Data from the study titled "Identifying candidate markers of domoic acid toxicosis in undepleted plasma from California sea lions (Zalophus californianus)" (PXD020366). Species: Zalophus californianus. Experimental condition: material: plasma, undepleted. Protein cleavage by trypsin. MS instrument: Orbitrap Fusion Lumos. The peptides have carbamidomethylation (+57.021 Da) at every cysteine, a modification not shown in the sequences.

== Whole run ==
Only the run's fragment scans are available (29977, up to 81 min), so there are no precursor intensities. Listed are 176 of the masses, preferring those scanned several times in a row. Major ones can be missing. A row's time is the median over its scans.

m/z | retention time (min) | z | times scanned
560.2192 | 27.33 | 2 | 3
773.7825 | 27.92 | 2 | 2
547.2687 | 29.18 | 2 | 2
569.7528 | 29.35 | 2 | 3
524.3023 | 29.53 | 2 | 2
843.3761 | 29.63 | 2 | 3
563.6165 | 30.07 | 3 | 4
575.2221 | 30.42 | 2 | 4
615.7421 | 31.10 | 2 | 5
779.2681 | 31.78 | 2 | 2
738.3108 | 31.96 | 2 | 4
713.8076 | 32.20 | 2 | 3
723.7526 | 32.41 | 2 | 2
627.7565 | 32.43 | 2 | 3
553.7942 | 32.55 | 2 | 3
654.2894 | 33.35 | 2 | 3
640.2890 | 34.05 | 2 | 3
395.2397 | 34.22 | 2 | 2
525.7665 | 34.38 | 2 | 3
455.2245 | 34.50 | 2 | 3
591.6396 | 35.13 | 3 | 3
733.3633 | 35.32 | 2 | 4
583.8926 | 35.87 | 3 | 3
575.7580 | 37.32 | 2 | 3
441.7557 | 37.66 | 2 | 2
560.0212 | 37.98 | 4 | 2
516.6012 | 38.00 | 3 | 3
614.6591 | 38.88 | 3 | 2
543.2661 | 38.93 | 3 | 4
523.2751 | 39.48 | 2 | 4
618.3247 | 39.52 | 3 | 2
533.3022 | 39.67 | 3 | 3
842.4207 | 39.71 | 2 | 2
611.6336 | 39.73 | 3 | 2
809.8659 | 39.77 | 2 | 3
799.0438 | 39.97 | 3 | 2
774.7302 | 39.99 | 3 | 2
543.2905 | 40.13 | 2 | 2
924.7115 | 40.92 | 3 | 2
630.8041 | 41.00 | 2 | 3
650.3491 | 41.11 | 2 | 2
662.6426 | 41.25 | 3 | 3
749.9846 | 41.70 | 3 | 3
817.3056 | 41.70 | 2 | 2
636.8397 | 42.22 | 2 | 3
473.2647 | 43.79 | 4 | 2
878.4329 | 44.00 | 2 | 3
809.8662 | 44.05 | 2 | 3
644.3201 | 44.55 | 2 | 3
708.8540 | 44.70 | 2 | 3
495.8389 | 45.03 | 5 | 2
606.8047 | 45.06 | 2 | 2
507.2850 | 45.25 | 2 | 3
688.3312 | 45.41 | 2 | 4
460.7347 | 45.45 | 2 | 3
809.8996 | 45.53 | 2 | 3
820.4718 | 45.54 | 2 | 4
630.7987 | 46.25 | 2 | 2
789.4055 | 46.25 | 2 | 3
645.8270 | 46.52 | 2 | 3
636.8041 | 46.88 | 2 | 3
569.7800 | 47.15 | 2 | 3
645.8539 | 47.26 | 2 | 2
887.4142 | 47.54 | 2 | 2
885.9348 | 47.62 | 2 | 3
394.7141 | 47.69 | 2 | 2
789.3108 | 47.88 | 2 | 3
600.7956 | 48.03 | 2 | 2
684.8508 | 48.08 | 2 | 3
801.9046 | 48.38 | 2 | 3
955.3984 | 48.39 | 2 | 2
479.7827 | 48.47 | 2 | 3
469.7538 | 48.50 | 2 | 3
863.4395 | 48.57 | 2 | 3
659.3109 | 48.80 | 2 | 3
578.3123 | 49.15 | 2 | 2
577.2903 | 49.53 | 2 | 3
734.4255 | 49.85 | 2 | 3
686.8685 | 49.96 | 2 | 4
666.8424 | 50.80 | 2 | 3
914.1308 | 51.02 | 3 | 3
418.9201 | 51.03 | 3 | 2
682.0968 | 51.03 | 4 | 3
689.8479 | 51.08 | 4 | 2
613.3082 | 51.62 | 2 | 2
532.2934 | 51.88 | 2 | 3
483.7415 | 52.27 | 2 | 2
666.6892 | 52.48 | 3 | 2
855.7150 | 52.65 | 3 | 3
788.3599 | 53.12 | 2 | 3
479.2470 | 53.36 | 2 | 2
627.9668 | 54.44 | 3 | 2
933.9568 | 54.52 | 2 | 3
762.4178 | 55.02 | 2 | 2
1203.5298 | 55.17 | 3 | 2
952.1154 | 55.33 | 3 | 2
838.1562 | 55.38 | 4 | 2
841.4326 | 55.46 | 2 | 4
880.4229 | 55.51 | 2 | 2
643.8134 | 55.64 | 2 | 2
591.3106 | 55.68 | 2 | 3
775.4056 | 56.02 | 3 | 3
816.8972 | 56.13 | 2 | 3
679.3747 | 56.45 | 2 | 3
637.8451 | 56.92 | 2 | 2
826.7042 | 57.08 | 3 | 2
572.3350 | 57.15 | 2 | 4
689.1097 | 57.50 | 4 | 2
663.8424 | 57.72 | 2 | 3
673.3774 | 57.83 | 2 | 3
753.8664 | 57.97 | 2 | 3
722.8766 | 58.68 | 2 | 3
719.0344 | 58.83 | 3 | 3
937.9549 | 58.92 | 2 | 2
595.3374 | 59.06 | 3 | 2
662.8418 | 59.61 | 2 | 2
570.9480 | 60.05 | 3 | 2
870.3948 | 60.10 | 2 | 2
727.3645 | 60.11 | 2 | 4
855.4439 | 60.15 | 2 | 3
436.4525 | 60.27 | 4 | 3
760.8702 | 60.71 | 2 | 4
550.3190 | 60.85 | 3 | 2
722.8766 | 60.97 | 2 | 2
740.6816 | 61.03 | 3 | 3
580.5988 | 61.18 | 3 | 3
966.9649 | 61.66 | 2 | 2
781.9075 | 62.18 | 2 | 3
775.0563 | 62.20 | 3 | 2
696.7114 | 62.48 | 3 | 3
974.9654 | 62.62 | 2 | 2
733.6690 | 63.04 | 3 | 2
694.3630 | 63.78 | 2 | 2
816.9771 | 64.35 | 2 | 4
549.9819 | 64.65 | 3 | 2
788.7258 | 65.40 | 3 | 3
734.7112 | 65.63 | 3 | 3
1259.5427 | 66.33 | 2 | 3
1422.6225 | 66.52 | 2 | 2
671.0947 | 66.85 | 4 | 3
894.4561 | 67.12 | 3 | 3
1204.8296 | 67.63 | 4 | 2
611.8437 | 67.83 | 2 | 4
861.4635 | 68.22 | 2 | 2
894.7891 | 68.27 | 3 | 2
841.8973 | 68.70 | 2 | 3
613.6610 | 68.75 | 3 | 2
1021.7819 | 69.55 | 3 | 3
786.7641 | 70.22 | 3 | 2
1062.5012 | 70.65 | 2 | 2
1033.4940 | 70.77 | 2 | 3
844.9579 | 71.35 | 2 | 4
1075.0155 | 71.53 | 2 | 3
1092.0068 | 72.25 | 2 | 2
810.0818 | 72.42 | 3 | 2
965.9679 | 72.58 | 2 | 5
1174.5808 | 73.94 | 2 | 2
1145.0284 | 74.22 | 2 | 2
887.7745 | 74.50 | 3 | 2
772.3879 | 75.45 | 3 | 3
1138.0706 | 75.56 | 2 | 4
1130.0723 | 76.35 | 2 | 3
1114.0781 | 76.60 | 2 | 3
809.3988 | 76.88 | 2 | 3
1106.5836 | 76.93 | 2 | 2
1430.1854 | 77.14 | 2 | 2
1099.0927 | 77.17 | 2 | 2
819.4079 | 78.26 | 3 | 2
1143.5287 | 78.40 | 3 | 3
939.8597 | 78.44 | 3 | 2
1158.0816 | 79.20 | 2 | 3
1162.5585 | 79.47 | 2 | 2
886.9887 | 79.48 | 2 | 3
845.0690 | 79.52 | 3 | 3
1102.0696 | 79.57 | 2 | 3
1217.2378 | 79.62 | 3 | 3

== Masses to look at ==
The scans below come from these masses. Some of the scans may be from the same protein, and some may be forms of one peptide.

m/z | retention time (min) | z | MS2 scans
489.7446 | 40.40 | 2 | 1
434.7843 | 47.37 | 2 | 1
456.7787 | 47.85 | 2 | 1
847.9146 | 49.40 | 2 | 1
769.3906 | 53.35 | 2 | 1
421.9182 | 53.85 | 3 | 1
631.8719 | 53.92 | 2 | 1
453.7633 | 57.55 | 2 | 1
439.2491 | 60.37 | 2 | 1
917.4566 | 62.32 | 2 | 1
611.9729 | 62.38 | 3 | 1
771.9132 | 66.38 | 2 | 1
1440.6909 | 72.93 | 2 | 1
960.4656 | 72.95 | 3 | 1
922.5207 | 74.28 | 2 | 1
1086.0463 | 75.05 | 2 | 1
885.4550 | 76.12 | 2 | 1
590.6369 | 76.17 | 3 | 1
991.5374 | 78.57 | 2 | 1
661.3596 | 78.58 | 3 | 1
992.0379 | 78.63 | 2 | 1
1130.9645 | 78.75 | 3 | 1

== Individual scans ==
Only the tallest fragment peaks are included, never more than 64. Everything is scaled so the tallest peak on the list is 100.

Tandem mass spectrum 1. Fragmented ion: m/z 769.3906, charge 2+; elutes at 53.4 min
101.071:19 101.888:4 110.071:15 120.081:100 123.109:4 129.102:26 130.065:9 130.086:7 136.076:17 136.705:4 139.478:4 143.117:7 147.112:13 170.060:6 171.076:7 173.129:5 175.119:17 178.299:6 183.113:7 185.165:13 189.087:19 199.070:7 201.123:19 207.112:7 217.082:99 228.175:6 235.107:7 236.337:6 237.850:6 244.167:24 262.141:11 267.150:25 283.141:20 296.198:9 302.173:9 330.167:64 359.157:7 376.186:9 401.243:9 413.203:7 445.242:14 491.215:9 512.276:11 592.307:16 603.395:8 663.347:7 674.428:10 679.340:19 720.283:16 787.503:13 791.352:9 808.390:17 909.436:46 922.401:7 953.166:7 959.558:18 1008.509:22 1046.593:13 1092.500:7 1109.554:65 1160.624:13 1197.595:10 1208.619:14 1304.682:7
Identified fragments: 120.081 imm(F); 129.102 y1-H2O+; 130.086 y1-NH3+; 147.112 y1+; 173.129 internal VT-CO; 183.113 internal VT-H2O; 189.087 a2+; 199.070 b2-H2O+; 201.123 internal VT; 207.112 internal SF-CO; 217.082 b2+; 235.107 internal SF; 244.167 y2+; 302.173 a3+; 330.167 b3+; 401.243 internal VTVT; 445.242 y4+; 512.276 b5-H2O+; 592.307 y5+; 679.340 y6+; 791.352 y7-NH3+; 808.390 y7+; 909.436 y8+; 1008.509 y9+; 1109.554 y10+; 1208.619 y11+; 1304.682 y12-NH3+
Rank 1: SELVTVTESFSNPK (0.99)
Protein: Platelet endothelial cell adhesion molecule (PECAM1, A0A6J2FKR3)

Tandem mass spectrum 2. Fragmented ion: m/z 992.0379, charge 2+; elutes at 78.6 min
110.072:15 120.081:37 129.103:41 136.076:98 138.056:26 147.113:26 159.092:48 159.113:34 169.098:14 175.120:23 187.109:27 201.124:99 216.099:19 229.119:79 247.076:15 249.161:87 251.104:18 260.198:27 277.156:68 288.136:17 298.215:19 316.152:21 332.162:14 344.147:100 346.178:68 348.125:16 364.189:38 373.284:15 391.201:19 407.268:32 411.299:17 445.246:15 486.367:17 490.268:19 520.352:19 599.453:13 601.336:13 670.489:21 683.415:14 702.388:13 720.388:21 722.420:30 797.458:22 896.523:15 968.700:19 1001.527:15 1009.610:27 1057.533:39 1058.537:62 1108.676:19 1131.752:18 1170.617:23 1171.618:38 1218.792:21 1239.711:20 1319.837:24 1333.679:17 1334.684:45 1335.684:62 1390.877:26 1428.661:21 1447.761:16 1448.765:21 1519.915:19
Identified fragments: 120.081 imm(F); 129.103 y1-H2O+; 136.076 imm(Y); 147.113 y1+; 201.124 a2+; 229.119 b2+; 260.198 y2+; 316.152 a3+; 344.147 b3+; 391.201 internal NYI; 407.268 y3+; 490.268 internal LVNY; 520.352 y4+; 683.415 y5+; 797.458 y6+; 896.523 y7+; 1009.610 y8+; 1108.676 y9+; 1239.711 y10+
Rank 1: DLDLNTAMVLVNYIFLK at M+1 (0.98)
Protein: Alpha-1-antichymotrypsin (SERPINA3, A0A6J2AZ20)

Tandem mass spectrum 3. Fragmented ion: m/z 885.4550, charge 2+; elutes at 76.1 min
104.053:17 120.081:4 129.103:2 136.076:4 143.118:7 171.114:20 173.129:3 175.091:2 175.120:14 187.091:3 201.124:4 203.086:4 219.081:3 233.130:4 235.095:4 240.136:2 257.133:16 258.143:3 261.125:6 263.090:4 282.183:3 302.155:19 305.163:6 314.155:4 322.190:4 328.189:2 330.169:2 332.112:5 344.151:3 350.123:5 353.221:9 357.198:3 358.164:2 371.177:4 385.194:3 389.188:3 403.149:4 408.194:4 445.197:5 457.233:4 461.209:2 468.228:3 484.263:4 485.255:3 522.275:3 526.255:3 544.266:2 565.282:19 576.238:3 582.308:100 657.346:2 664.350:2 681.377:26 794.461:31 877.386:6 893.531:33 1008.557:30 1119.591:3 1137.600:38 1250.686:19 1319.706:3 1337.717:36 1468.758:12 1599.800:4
Identified fragments: 104.053 imm(M); 120.081 imm(F); 136.076 imm(Y); 143.118 a2+; 171.114 b2+; 173.129 internal SL-CO; 175.091 internal AM-CO; 175.120 y1+; 201.124 internal SL; 203.086 internal AM; 219.081 internal MS; 233.130 internal PY-CO; 235.095 internal MM-CO; 261.125 internal PY; 263.090 internal MM; 302.155 b3+; 305.163 y2-NH3+; 322.190 y2+; 328.189 internal DVL; 330.169 internal SLE; 332.112 internal MMS-H2O; 350.123 internal MMS; 358.164 internal LED; 408.194 internal PYF; 445.197 internal SLED; 457.233 internal LEDV; 461.209 internal MSLE; 468.228 y3-NH3+; 485.255 y3+; 565.282 y4-NH3+; 582.308 y4+; 664.350 y5-NH3+; 681.377 y5+; 794.461 y6+; 877.386 b8+; 893.531 y7+; 1008.557 y8+; 1119.591 y9-H2O+; 1137.600 y9+; 1250.686 y10+; 1319.706 y11-H2O+; 1337.717 y11+; 1468.758 y12+; 1599.800 y13+
Rank 1: VAMMSLEDVLVPYFR (0.99)
Protein: Alpha-1-antichymotrypsin (SERPINA3, A0A6J2AZ20)

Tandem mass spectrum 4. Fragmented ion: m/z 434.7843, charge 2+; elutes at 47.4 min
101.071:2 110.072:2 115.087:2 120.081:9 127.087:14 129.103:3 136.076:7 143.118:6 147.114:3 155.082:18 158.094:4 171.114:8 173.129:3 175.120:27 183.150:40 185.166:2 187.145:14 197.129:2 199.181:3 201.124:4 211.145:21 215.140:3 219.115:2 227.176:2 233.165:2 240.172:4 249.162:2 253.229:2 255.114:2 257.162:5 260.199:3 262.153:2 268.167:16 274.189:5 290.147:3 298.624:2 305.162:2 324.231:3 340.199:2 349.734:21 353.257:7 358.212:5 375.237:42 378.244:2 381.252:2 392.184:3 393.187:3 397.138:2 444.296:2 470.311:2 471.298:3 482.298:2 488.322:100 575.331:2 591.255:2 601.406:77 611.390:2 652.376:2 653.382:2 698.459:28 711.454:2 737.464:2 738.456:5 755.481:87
Identified fragments: 127.087 internal GP-CO; 143.118 a2+; 155.082 internal GP; 158.094 y1-NH3+; 171.114 b2+; 173.129 internal TV-CO; 175.120 y1+; 183.150 internal PL-CO; 187.145 internal IT-CO; 197.129 internal IT-H2O; 199.181 internal LI-CO; 201.124 internal TV; 211.145 internal PL; 215.140 internal IT; 227.176 internal LI; 240.172 a3+; 257.162 y2-NH3+; 268.167 b3+; 274.189 y2+; 324.231 internal PLI; 349.734 y6++; 353.257 a4+; 358.212 y3-NH3+; 375.237 y3+; 378.244 y7++; 381.252 b4+; 470.311 y4-H2O+; 471.298 y4-NH3+; 488.322 y4+; 601.406 y5+; 698.459 y6+; 737.464 y7-H2O+; 738.456 y7-NH3+; 755.481 y7+
Rank 1: IGPLITVR (0.99)
Protein: Alpha-1-antichymotrypsin (SERPINA3, A0A6J2AZ20)

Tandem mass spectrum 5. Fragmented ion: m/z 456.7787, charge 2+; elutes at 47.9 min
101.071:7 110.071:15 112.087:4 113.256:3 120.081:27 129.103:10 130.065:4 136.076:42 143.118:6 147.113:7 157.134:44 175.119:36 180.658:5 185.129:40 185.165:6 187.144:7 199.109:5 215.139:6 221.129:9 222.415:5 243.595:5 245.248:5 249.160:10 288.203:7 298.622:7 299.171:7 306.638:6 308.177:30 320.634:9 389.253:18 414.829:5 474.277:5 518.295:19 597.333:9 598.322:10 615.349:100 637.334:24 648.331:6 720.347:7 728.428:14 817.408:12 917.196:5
Identified fragments: 112.087 imm(R-NH3); 157.134 a2+; 175.119 y1+; 185.129 b2+; 187.144 internal TL-CO; 215.139 internal TL; 288.203 y2+; 299.171 y5-H2O++; 308.177 y5++; 389.253 y3+; 518.295 y4+; 597.333 y5-H2O+; 598.322 y5-NH3+; 615.349 y5+; 728.428 y6+
Rank 1: ALLPETLR (0.99)
Protein: Alpha-1-antichymotrypsin (SERPINA3, A0A6J2AZ20)

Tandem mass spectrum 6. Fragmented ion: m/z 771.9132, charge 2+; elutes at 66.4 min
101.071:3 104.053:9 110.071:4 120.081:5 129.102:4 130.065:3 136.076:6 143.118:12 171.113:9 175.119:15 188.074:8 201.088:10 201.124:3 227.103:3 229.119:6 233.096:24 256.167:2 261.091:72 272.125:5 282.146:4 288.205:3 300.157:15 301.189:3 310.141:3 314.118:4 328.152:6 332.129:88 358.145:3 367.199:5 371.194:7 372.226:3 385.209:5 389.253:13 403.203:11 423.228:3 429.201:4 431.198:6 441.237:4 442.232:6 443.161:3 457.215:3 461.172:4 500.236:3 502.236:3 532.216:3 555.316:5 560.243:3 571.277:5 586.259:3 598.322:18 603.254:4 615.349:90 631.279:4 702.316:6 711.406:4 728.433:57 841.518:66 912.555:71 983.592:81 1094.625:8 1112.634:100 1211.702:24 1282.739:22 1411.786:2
Compared with scan 5, this peptide measures about 630.27 Da heavier. Recurring here: that scan's y1+, y2+, y3+, y5+ and y6+.
Identified fragments: 104.053 imm(M); 143.118 internal AV-CO; 171.113 internal AV; 175.119 y1+; 201.088 internal EA; 201.124 internal VE-CO; 227.103 internal PE; 229.119 internal VE; 233.096 a2+; 256.167 internal AAL; 261.091 b2+; 272.125 internal EAA; 282.146 internal EAV-H2O; 288.205 y2+; 300.157 internal EAV; 310.141 internal PET-H2O; 314.118 b3-H2O+; 328.152 internal PET; 332.129 b3+; 371.194 internal AVEA; 372.226 y3-NH3+; 385.209 internal EAAL; 389.253 y3+; 403.203 a4+; 429.201 internal EAVE; 431.198 b4+; 441.237 internal LPET; 560.243 b5+; 598.322 y5-NH3+; 615.349 y5+; 631.279 b6+; 702.316 b7+; 711.406 y6-NH3+; 728.433 y6+; 841.518 y7+; 912.555 y8+; 983.592 y9+; 1094.625 y10-H2O+; 1112.634 y10+; 1211.702 y11+; 1282.739 y12+; 1411.786 y13+
Rank 1: MEAVEAALLPETLR (0.99)
Protein: Alpha-1-antichymotrypsin (SERPINA3, A0A6J2AZ20)

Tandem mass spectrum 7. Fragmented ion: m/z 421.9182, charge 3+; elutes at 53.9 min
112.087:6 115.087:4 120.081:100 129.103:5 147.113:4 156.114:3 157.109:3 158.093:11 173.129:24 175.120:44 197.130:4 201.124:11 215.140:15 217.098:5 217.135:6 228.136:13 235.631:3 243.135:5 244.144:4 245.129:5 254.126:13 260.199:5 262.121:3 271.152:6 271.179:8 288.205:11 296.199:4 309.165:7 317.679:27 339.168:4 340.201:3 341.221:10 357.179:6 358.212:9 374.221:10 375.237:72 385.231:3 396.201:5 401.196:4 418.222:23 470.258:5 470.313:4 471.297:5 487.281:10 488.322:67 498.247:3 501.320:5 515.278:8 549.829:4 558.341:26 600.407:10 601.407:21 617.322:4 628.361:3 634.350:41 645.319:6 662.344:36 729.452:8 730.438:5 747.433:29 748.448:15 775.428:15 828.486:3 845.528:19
Identified fragments: 112.087 imm(R-NH3); 120.081 imm(F); 157.109 y1-H2O+; 158.093 y1-NH3+; 173.129 internal LS-CO; 175.120 y1+; 201.124 internal LS; 217.135 internal PF-CO; 245.129 internal PF; 262.121 b2+; 271.152 internal NR; 271.179 y2-NH3+; 288.205 y2+; 358.212 y3-NH3+; 375.237 y3+; 401.196 b3-NH3+; 418.222 b3+; 470.313 y4-H2O+; 471.297 y4-NH3+; 487.281 a4+; 488.322 y4+; 498.247 b4-NH3+; 501.320 y8++; 515.278 b4+; 549.829 y9-NH3++; 558.341 y9++; 601.407 y5+; 634.350 a5+; 645.319 b5-NH3+; 662.344 b5+; 747.433 a6+; 775.428 b6+; 845.528 y7+
Rank 1: FNRPFLLSIR at M+1 (0.99)
Protein: Alpha-1-antichymotrypsin (SERPINA3, A0A6J2AZ20)

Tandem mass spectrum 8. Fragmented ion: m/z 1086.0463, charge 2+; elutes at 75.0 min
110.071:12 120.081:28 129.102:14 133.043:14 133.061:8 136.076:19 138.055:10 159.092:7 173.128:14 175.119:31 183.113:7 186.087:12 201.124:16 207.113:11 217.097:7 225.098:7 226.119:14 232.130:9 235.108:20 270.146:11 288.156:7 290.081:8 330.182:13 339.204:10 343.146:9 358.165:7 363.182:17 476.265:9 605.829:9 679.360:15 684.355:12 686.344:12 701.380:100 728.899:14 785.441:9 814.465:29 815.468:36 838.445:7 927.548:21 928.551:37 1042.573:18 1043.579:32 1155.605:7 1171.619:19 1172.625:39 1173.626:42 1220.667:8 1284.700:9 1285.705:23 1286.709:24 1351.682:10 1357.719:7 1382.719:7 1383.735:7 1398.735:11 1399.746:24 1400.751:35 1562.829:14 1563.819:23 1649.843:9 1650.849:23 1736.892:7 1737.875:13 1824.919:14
Identified fragments: 120.081 imm(F); 136.076 imm(Y); 175.119 y1+; 207.113 a2+; 217.097 b2-H2O+; 235.108 b2+; 270.146 internal SIS-H2O; 288.156 internal SIS; 330.182 b3-H2O+; 339.204 internal LPQ; 363.182 y3+; 476.265 y4+; 684.355 y6-NH3+; 701.380 y6+; 814.465 y7+; 815.468 y7+ isotope; 927.548 y8+; 928.551 y8+ isotope; 1042.573 y9+; 1043.579 y9+ isotope; 1171.619 y10+; 1172.625 y10+ isotope; 1173.626 y10+ 2nd isotope; 1284.700 y11+; 1285.705 y11+ isotope; 1286.709 y11+ 2nd isotope; 1398.735 y12+; 1399.746 y12+ isotope; 1400.751 y12+ 2nd isotope
Rank 1: FSISSSYNLEDILPQLGMR at M+1 (0.90) / FSISSSYN[+0.9840]LEDILPQLGMR (0.05)
Protein: Alpha-1-antichymotrypsin (SERPINA3, A0A6J2AZ20)

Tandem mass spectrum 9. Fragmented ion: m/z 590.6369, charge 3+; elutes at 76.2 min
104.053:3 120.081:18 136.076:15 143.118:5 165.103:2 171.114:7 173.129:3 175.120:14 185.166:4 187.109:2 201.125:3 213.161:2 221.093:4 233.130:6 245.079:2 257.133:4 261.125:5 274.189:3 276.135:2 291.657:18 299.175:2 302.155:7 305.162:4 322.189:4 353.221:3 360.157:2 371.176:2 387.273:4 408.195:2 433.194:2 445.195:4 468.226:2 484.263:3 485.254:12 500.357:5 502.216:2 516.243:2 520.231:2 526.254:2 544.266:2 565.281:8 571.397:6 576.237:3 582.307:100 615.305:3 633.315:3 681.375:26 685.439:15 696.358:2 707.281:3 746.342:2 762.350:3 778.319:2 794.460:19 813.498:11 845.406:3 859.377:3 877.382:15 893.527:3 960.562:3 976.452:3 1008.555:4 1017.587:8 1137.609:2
Same neutral mass as scan 3, at another charge and at about the same time. The peaks in common include scan 3's y2+, y3+, y4+, y5+, y6+, y7+, y8+ and y9+.
Identified fragments: 104.053 imm(M); 120.081 imm(F); 136.076 imm(Y); 143.118 a2+; 171.114 b2+; 173.129 internal SL-CO; 175.120 y1+; 185.166 internal VL-CO; 201.125 internal SL; 213.161 internal VL; 233.130 internal PY-CO; 245.079 internal ED; 261.125 internal PY; 291.657 y4++; 302.155 b3+; 305.162 y2-NH3+; 322.189 y2+; 408.195 internal PYF; 433.194 b4+; 445.195 internal SLED; 468.226 y3-NH3+; 485.254 y3+; 502.216 b5-H2O+; 520.231 b5+; 565.281 y4-NH3+; 582.307 y4+; 615.305 b6-H2O+; 633.315 b6+; 681.375 y5+; 762.350 b7+; 794.460 y6+; 859.377 b8-H2O+; 877.382 b8+; 893.527 y7+; 976.452 b9+; 1008.555 y8+; 1137.609 y9+
Rank 1: VAMMSLEDVLVPYFR (0.99)
Protein: Alpha-1-antichymotrypsin (SERPINA3, A0A6J2AZ20)

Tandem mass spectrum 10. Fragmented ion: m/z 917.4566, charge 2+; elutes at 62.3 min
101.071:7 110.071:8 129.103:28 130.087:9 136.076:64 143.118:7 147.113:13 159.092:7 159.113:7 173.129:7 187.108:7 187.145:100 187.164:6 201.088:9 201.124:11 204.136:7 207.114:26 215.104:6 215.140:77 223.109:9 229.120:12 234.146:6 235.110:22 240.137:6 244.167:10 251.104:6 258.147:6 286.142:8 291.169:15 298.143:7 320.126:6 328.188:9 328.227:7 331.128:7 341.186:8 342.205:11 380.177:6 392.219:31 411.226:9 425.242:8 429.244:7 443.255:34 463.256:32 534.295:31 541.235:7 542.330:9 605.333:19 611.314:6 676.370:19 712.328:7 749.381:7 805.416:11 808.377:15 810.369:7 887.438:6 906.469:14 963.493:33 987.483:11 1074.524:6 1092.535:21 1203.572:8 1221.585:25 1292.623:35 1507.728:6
Identified fragments: 129.103 y1-H2O+; 130.087 y1-NH3+; 147.113 y1+; 187.108 internal DV-CO; 187.145 a2+; 201.088 internal AE; 201.124 internal LD-CO; 215.104 internal DV; 215.140 b2+; 229.120 internal LD; 234.146 y2+; 286.142 internal DVA; 291.169 y3+; 328.188 internal LDV; 328.227 b3+; 342.205 internal LLD; 392.219 y4+; 425.242 b4-H2O+; 443.255 b4+; 463.256 y5+; 534.295 y6+; 542.330 b5+; 605.333 y7+; 676.370 y8+; 805.416 y9+; 906.469 y10+; 963.493 y11+; 1074.524 y12-H2O+; 1092.535 y12+; 1203.572 y13-H2O+; 1221.585 y13+; 1292.623 y14+
Rank 1: TLLDVAEEGTEAAAATGSK (0.99)
Protein: Alpha-1-antichymotrypsin (SERPINA3, A0A6J2AZ20)

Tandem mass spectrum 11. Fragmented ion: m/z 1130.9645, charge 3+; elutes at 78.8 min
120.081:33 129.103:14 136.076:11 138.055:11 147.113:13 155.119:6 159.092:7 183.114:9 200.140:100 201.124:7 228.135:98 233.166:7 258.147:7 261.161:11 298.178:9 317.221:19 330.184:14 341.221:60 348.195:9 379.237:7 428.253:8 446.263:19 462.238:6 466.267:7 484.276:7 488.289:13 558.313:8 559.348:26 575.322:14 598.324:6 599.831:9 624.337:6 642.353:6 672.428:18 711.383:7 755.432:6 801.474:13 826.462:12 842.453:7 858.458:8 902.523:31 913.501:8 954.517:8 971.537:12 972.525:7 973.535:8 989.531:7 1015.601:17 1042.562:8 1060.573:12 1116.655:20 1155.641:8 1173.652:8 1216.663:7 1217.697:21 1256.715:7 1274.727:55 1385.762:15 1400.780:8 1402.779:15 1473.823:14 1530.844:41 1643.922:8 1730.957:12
Identified fragments: 120.081 imm(F); 129.103 y1-H2O+; 147.113 y1+; 183.114 internal LS-H2O; 200.140 a2+; 201.124 internal LS; 228.135 b2+; 233.166 internal IF-CO; 258.147 internal SLG; 261.161 internal IF; 298.178 internal SPL; 317.221 y3+; 330.184 internal IFS-H2O; 341.221 b3+; 348.195 internal IFS; 428.253 y4-H2O+; 446.263 y4+; 484.276 internal PLSVS; 488.289 b4+; 559.348 y5+; 575.322 b5+; 672.428 y6+; 801.474 y7+; 902.523 y8+; 1015.601 y9+; 1116.655 y10+; 1216.663 b12+; 1217.697 y11+; 1256.715 y12-H2O+; 1274.727 y12+; 1385.762 y13-NH3+; 1400.780 b14+; 1402.779 y13+; 1473.823 y14+; 1530.844 y15+; 1643.922 y16+; 1730.957 y17+
Rank 1: NIIFSPLSVSSALAFLSLGAQGTTLTEILEGLK (0.99)
Protein: Alpha-1-antichymotrypsin (SERPINA3, A0A6J2AZ20)

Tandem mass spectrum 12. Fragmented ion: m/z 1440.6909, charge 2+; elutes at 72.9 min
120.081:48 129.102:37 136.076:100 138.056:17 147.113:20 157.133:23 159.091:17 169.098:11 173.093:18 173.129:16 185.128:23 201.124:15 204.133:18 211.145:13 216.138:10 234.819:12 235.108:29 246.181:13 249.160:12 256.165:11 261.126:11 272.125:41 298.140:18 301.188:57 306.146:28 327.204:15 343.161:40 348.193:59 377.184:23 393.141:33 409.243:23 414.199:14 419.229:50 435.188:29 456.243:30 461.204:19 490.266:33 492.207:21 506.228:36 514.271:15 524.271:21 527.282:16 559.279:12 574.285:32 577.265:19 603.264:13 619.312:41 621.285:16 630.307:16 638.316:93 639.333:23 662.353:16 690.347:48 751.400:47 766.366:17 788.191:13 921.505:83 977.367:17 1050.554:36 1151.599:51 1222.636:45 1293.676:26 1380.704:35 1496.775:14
Identified fragments: 120.081 imm(F); 129.102 y1-H2O+; 136.076 imm(Y); 147.113 y1+; 157.133 a2+; 173.093 internal AT; 185.128 b2+; 235.108 internal YA; 246.181 y2+; 272.125 internal AAE; 306.146 internal YAA; 343.161 internal IND; 348.193 b3+; 377.184 internal AFSA; 393.141 internal NDY; 409.243 y3+; 419.229 b4+; 435.188 internal YAAE; 456.243 internal LIND; 490.266 b5+; 492.207 internal NDYV; 506.228 internal INDY; 524.271 y4+; 619.312 b6+; 621.285 y5-NH3+; 638.316 y5+; 662.353 a7+; 690.347 b7+; 751.400 y6+; 921.505 y8+; 1050.554 y9+; 1151.599 y10+; 1222.636 y11+; 1293.676 y12+; 1380.704 y13+
Rank 1: ALYAAEAFSANFQDSAATEGLINDYVK at M+1 (0.95)
Protein: Alpha-1-antichymotrypsin (SERPINA3, A0A6J2AZ20)

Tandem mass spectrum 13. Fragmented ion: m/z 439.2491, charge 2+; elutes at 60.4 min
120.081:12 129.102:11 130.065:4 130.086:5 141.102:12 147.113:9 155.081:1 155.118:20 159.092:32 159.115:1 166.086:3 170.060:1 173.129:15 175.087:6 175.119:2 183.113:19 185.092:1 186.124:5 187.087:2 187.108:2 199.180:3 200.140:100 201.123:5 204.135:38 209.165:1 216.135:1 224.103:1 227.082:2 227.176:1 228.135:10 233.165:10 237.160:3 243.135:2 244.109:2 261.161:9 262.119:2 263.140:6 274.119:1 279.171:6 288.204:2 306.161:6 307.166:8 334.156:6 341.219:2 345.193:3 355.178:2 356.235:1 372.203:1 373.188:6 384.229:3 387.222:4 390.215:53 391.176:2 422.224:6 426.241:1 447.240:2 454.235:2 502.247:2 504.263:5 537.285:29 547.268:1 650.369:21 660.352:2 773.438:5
Identified fragments: 120.081 imm(F); 129.102 y1-H2O+; 130.086 y1-NH3+; 147.113 y1+; 159.092 imm(W); 186.124 y2-H2O+; 187.108 y2-NH3+; 199.180 internal IL-CO; 200.140 a2+; 204.135 y2+; 227.176 internal IL; 228.135 b2+; 233.165 internal LF-CO; 244.109 internal WG; 261.161 internal LF; 306.161 internal FW-CO; 334.156 internal FW; 341.219 b3+; 372.203 y3-H2O+; 373.188 y3-NH3+; 390.215 y3+; 391.176 internal FWG; 447.240 internal LFW; 504.263 internal LFWG; 537.285 y4+; 650.369 y5+
Rank 1: NILFWGK (0.99)
Protein: Alpha-1-antichymotrypsin (SERPINA3, A0A6J2AZ20)

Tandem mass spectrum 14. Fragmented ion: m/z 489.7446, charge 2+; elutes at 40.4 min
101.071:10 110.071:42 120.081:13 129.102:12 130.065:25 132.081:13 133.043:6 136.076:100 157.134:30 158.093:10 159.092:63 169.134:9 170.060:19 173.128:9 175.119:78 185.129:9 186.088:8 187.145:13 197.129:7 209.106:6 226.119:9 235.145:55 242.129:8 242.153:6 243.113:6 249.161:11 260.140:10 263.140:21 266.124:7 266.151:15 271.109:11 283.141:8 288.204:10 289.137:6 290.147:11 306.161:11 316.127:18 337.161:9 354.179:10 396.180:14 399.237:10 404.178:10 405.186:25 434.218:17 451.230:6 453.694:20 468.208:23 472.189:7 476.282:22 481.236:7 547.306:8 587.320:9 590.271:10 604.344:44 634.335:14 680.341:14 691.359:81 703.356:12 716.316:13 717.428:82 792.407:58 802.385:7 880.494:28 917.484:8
Identified fragments: 101.071 imm(Q); 158.093 y1-NH3+; 159.092 imm(W); 175.119 y1+; 260.140 a2+; 289.137 y2-NH3+; 306.161 y2+; 434.218 y3+; 481.236 precursor-NH3++; 547.306 y4+; 634.335 y5+; 691.359 y6+; 792.407 y7+
Rank 1: WTGSLQMR (0.99)
Protein: Alpha-1-antichymotrypsin (SERPINA3, A0A6J2AZ20)

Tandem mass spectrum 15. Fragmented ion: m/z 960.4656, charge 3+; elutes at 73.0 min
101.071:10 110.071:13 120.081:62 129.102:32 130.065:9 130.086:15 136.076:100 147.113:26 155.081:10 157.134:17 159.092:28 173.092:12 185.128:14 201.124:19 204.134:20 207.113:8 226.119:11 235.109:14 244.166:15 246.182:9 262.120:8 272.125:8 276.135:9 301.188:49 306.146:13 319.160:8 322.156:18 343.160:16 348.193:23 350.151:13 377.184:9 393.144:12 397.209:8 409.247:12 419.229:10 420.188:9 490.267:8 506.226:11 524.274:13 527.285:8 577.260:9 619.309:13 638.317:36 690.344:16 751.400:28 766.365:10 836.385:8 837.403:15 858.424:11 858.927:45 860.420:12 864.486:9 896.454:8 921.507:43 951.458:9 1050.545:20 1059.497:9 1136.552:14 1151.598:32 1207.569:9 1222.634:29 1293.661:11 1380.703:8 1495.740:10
Identified fragments: 101.071 imm(Q); 120.081 imm(F); 129.102 y1-H2O+; 130.086 y1-NH3+; 136.076 imm(Y); 147.113 y1+; 155.081 internal AT-H2O; 157.134 a2+; 173.092 internal AT; 185.128 b2+; 207.113 internal YA-CO; 235.109 internal YA; 246.182 y2+; 262.120 internal NF; 272.125 internal AAE; 276.135 internal FQ; 306.146 internal YAA; 343.160 internal IND; 348.193 b3+; 377.184 internal AFSA; 393.144 internal NDY; 409.247 y3+; 419.229 b4+; 420.188 internal FSAN; 490.267 b5+; 506.226 internal INDY; 524.274 y4+; 619.309 b6+; 638.317 y5+; 690.344 b7+; 751.400 y6+; 864.486 y7+; 921.507 y8+; 1050.545 y9+; 1151.598 y10+; 1222.634 y11+; 1293.661 y12+; 1380.703 y13+; 1495.740 y14+
Rank 1: ALYAAEAFSANFQDSAATEGLINDYVK (0.99)
Protein: Alpha-1-antichymotrypsin (SERPINA3, A0A6J2AZ20)

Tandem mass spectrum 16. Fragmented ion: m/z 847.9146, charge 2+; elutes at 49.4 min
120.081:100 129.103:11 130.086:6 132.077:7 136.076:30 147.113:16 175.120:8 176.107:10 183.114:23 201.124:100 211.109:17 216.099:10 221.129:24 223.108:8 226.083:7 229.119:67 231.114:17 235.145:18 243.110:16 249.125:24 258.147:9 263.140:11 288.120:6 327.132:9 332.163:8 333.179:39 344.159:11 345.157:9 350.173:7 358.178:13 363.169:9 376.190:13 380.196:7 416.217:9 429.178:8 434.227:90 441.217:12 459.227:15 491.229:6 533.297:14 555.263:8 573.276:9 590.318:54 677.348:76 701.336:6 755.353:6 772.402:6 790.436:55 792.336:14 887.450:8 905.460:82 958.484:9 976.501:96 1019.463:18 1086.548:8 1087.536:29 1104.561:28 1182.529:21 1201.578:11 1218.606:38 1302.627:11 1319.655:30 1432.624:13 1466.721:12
Identified fragments: 120.081 imm(F); 129.103 y1-H2O+; 130.086 y1-NH3+; 147.113 y1+; 201.124 a2+; 211.109 b2-H2O+; 216.099 internal TN; 221.129 internal FT-CO; 229.119 b2+; 231.114 internal FT-H2O; 243.110 internal NQ; 249.125 internal FT; 258.147 y2-H2O+; 288.120 internal TGE; 333.179 y3+; 344.159 internal TNQ; 345.157 internal FTN-H2O; 358.178 b3-H2O+; 363.169 internal FTN; 376.190 b3+; 416.217 y4-H2O+; 429.178 internal NQAD; 434.227 y4+; 459.227 b4-H2O+; 491.229 internal FTNQ; 533.297 y5+; 573.276 b5-H2O+; 590.318 y6+; 677.348 y7+; 701.336 b6-H2O+; 790.436 y8+; 887.450 y9-H2O+; 905.460 y9+; 958.484 y10-H2O+; 976.501 y10+; 1086.548 y11-H2O+; 1087.536 y11-NH3+; 1104.561 y11+; 1201.578 y12-NH3+; 1218.606 y12+; 1302.627 y13-NH3+; 1319.655 y13+; 1466.721 y14+
Rank 1: EVFTNQADLSGVTGEK (0.99)
Protein: Alpha-1-antichymotrypsin (SERPINA3, A0A6J2AZ20)
Another precursor seems to contribute: VYSYYNLDENCVR, charge 2, m/z 847.88; its peaks: 175.120 y1+; 263.140 b2+; 350.173 b3+; 792.336 y6+; 1019.463 y8+; 1182.529 y9+; 1432.624 y11+

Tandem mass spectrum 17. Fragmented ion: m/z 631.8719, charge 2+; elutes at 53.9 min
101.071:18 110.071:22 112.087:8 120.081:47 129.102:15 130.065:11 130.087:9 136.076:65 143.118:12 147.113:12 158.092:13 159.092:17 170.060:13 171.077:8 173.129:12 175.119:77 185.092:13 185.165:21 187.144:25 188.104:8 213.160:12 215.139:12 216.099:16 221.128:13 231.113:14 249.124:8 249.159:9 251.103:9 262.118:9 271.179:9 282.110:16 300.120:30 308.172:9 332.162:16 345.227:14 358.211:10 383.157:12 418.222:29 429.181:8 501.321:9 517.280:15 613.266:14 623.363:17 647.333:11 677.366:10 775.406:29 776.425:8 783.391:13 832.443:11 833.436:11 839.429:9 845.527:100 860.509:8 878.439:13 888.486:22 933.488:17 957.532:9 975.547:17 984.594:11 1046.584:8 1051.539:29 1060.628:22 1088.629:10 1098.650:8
Identified fragments: 112.087 imm(R-NH3); 120.081 imm(F); 158.092 y1-NH3+; 175.119 y1+; 262.118 b2+; 271.179 y2-NH3+; 358.211 y3-NH3+; 418.222 b3+; 501.321 y8++; 623.363 precursor-NH3++; 845.527 y7+; 957.532 b8-H2O+; 975.547 b8+; 984.594 y8-NH3+; 1060.628 a9+; 1088.629 b9+; 1098.650 y9-NH3+
Rank 1: FNRPFLLSIR (0.90)
Protein: Alpha-1-antichymotrypsin (SERPINA3, A0A6J2AZ20)

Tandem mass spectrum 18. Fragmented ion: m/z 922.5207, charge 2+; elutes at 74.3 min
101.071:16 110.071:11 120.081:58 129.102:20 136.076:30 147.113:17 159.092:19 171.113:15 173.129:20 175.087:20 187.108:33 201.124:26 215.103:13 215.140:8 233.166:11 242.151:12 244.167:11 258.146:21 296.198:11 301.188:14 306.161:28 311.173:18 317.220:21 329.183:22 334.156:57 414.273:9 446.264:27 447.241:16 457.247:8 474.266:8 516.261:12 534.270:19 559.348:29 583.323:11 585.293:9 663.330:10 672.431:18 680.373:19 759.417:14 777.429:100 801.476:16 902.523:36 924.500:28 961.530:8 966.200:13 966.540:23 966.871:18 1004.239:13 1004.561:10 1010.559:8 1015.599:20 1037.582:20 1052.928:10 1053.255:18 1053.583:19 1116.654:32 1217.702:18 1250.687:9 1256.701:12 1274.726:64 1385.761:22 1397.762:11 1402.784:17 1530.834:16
Compared with scan 11, the neutral mass is about 1546.84 Da lighter. Recurring here: scan 11's y7+, y8+, y9+, y10+, y11+, y12+, y13+ and y15+.
Identified fragments: 101.071 imm(Q); 129.102 y1-H2O+; 147.113 y1+; 173.129 a2+; 201.124 b2+; 242.151 internal LGA; 258.146 internal SLG; 296.198 b3-H2O+; 317.220 y3+; 329.183 internal SLGA; 446.264 y4+; 559.348 y5+; 672.431 y6+; 801.476 y7+; 902.523 y8+; 1015.599 y9+; 1116.654 y10+; 1217.702 y11+; 1274.726 y12+; 1385.761 y13-NH3+; 1402.784 y13+; 1530.834 y15+
Rank 1: LSLGAQGTTLTEILEGLK (0.99)
Protein: Alpha-1-antichymotrypsin (SERPINA3, A0A6J2AZ20)

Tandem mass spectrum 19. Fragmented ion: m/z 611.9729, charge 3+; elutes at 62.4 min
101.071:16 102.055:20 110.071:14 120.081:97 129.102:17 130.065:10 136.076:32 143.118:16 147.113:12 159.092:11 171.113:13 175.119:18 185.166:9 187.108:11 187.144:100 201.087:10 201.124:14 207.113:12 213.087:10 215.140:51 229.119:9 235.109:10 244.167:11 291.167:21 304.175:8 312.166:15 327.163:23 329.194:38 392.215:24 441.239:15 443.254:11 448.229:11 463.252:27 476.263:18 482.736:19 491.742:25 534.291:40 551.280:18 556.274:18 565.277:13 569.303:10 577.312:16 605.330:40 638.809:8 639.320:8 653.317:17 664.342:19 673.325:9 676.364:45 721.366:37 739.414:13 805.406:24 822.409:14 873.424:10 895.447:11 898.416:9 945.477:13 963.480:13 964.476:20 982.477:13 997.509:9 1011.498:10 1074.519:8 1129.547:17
Same neutral mass as scan 10, in a different charge state and at about the same time. Recurring here: that scan's y3+, y4+, y5+, y6+, y7+, y8+, y9+ and y11+.
Identified fragments: 102.055 imm(E); 129.102 y1-H2O+; 147.113 y1+; 187.144 a2+; 215.140 b2+; 291.167 y3+; 392.215 y4+; 443.254 b4+; 463.252 y5+; 534.291 y6+; 605.330 y7+; 676.364 y8+; 805.406 y9+; 945.477 y11-H2O+; 963.480 y11+; 1011.498 b10-H2O+; 1074.519 y12-H2O+
Rank 1: TLLDVAEEGTEAAAATGSK (0.99)
Protein: Alpha-1-antichymotrypsin (SERPINA3, A0A6J2AZ20)

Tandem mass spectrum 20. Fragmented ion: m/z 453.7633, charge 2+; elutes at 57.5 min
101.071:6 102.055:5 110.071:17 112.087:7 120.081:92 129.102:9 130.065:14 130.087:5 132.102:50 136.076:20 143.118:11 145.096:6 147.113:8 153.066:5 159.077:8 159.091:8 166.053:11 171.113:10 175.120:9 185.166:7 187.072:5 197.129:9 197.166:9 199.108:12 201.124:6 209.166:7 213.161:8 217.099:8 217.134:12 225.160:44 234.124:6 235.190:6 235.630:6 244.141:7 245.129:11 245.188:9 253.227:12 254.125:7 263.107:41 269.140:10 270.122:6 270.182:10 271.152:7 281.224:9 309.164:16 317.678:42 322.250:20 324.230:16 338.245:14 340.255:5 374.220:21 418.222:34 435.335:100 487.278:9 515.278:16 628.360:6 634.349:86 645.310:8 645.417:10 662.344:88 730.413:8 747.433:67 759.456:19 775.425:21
Identified fragments: 112.087 imm(R-NH3); 120.081 imm(F); 132.102 y1+; 234.124 a2+; 245.188 y2+; 418.222 b3+; 487.278 a4+; 515.278 b4+; 634.349 a5+; 645.310 b5-NH3+; 645.417 y5+; 662.344 b5+; 747.433 a6+; 759.456 y6+; 775.425 b6+
Rank 1: FNRPFLL (0.98)
Protein: Alpha-1-antichymotrypsin (SERPINA3, A0A6J2AZ20)

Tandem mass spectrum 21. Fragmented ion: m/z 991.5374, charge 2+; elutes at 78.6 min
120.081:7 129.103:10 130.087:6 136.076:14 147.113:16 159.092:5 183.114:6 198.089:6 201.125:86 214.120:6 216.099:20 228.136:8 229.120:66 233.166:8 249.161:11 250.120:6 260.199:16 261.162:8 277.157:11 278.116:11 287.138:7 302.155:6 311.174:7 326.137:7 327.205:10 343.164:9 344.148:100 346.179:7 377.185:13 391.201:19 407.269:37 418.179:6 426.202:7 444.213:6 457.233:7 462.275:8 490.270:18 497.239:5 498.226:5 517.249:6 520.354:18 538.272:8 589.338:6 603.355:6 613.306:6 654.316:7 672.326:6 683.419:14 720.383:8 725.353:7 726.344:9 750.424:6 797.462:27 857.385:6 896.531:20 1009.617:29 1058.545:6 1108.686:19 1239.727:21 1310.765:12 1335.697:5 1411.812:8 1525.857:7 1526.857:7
Identified fragments: 120.081 imm(F); 129.103 y1-H2O+; 130.087 y1-NH3+; 136.076 imm(Y); 147.113 y1+; 198.089 internal NT-H2O; 201.125 a2+; 214.120 internal VN; 216.099 internal NT; 228.136 internal LN; 229.120 b2+; 233.166 internal IF-CO; 249.161 internal YI-CO; 250.120 internal NY-CO; 260.199 y2+; 261.162 internal IF; 277.157 internal YI; 278.116 internal NY; 287.138 internal NTA; 302.155 internal AMV; 326.137 b3-H2O+; 327.205 internal LVN; 343.164 internal DLN; 344.148 b3+; 377.185 internal VNY; 391.201 internal NYI; 407.269 y3+; 418.179 internal NTAM; 444.213 internal DLNT; 457.233 b4+; 490.270 internal LVNY; 520.354 y4+; 538.272 internal NYIF; 654.316 b6-H2O+; 672.326 b6+; 683.419 y5+; 725.353 b7-H2O+; 726.344 b7-NH3+; 797.462 y6+; 857.385 b8-NH3+; 896.531 y7+; 1009.617 y8+; 1108.686 y9+; 1239.727 y10+; 1310.765 y11+; 1411.812 y12+; 1525.857 y13+; 1526.857 y13+ isotope
Rank 1: DLDLNTAMVLVNYIFLK (0.99)
Protein: Alpha-1-antichymotrypsin (SERPINA3, A0A6J2AZ20)

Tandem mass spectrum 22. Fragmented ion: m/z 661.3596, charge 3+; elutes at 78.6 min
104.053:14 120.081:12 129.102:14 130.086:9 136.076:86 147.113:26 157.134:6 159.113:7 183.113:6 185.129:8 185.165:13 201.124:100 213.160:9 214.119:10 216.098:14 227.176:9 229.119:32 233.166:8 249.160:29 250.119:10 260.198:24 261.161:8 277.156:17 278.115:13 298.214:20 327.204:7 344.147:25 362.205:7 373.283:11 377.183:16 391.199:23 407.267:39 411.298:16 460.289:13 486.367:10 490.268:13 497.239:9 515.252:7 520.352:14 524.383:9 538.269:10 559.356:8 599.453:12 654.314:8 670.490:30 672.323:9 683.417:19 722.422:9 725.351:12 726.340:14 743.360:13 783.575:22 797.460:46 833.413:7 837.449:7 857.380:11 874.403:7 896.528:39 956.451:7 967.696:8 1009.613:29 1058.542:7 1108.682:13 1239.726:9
Same neutral mass as scan 21, at another charge and at about the same time. The peaks in common include that scan's y3+, y4+, y5+, y6+, y7+, y8+, y9+ and y10+.
Identified fragments: 104.053 imm(M); 120.081 imm(F); 129.102 y1-H2O+; 130.086 y1-NH3+; 136.076 imm(Y); 147.113 y1+; 185.165 internal VL-CO; 201.124 a2+; 213.160 internal VL; 214.119 internal VN; 216.098 internal NT; 229.119 b2+; 233.166 internal IF-CO; 250.119 internal NY-CO; 260.198 y2+; 261.161 internal IF; 278.115 internal NY; 327.204 internal LVN; 344.147 b3+; 377.183 internal VNY; 391.199 internal NYI; 407.267 y3+; 490.268 internal LVNY; 520.352 y4+; 538.269 internal NYIF; 654.314 b6-H2O+; 672.323 b6+; 683.417 y5+; 725.351 b7-H2O+; 726.340 b7-NH3+; 743.360 b7+; 797.460 y6+; 857.380 b8-NH3+; 874.403 b8+; 896.528 y7+; 956.451 b9-NH3+; 1009.613 y8+; 1108.682 y9+; 1239.726 y10+
Rank 1: DLDLNTAMVLVNYIFLK (0.99)
Protein: Alpha-1-antichymotrypsin (SERPINA3, A0A6J2AZ20)
Another precursor seems to contribute: LYSVEATSYALLALLLLK, charge 3, m/z 661.06; its peaks: 277.156 b2+; 373.283 y3+; 486.367 y4+; 599.453 y5+; 670.490 y6+; 783.575 y7+; 967.696 y9+

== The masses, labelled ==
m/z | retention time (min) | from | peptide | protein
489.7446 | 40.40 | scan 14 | WTGSLQMR | SERPINA3
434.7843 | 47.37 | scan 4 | IGPLITVR | SERPINA3
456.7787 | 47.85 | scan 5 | ALLPETLR | SERPINA3
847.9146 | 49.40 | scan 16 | EVFTNQADLSGVTGEK | SERPINA3
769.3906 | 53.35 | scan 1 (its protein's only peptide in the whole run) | SELVTVTESFSNPK | PECAM1 (rests on one peptide)
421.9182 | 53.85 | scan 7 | FNRPFLLSIR at M+1 | SERPINA3
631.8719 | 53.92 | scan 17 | FNRPFLLSIR | SERPINA3
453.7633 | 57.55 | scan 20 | FNRPFLL | SERPINA3
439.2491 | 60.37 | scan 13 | NILFWGK | SERPINA3
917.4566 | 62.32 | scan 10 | TLLDVAEEGTEAAAATGSK | SERPINA3
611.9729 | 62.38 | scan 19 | TLLDVAEEGTEAAAATGSK | SERPINA3
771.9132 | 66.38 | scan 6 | MEAVEAALLPETLR | SERPINA3
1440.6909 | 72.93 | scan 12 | ALYAAEAFSANFQDSAATEGLINDYVK at M+1 | SERPINA3
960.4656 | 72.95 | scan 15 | ALYAAEAFSANFQDSAATEGLINDYVK | SERPINA3
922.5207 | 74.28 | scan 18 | LSLGAQGTTLTEILEGLK | SERPINA3
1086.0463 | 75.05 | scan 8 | FSISSSYNLEDILPQLGMR at M+1 | SERPINA3
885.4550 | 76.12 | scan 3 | VAMMSLEDVLVPYFR | SERPINA3
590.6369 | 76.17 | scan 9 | VAMMSLEDVLVPYFR | SERPINA3
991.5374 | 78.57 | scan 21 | DLDLNTAMVLVNYIFLK | SERPINA3
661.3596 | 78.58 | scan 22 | DLDLNTAMVLVNYIFLK | SERPINA3
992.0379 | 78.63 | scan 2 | DLDLNTAMVLVNYIFLK at M+1 | SERPINA3
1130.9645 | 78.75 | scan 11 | NIIFSPLSVSSALAFLSLGAQGTTLTEILEGLK | SERPINA3

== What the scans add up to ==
- Scans 2, 3, 4, 5, 6, 7, 8, 9, 10, 11, 12, 13, 14, 15, 16, 17, 18, 19, 20, 21 and 22: 15 peptides of Alpha-1-antichymotrypsin (SERPINA3, A0A6J2AZ20). These scans cover residues 70-102, 157-183, 196-212, 239-253, 282-295, 297-304, 314-348, 359-377, 385-402 and 408-414 of its 421 residues.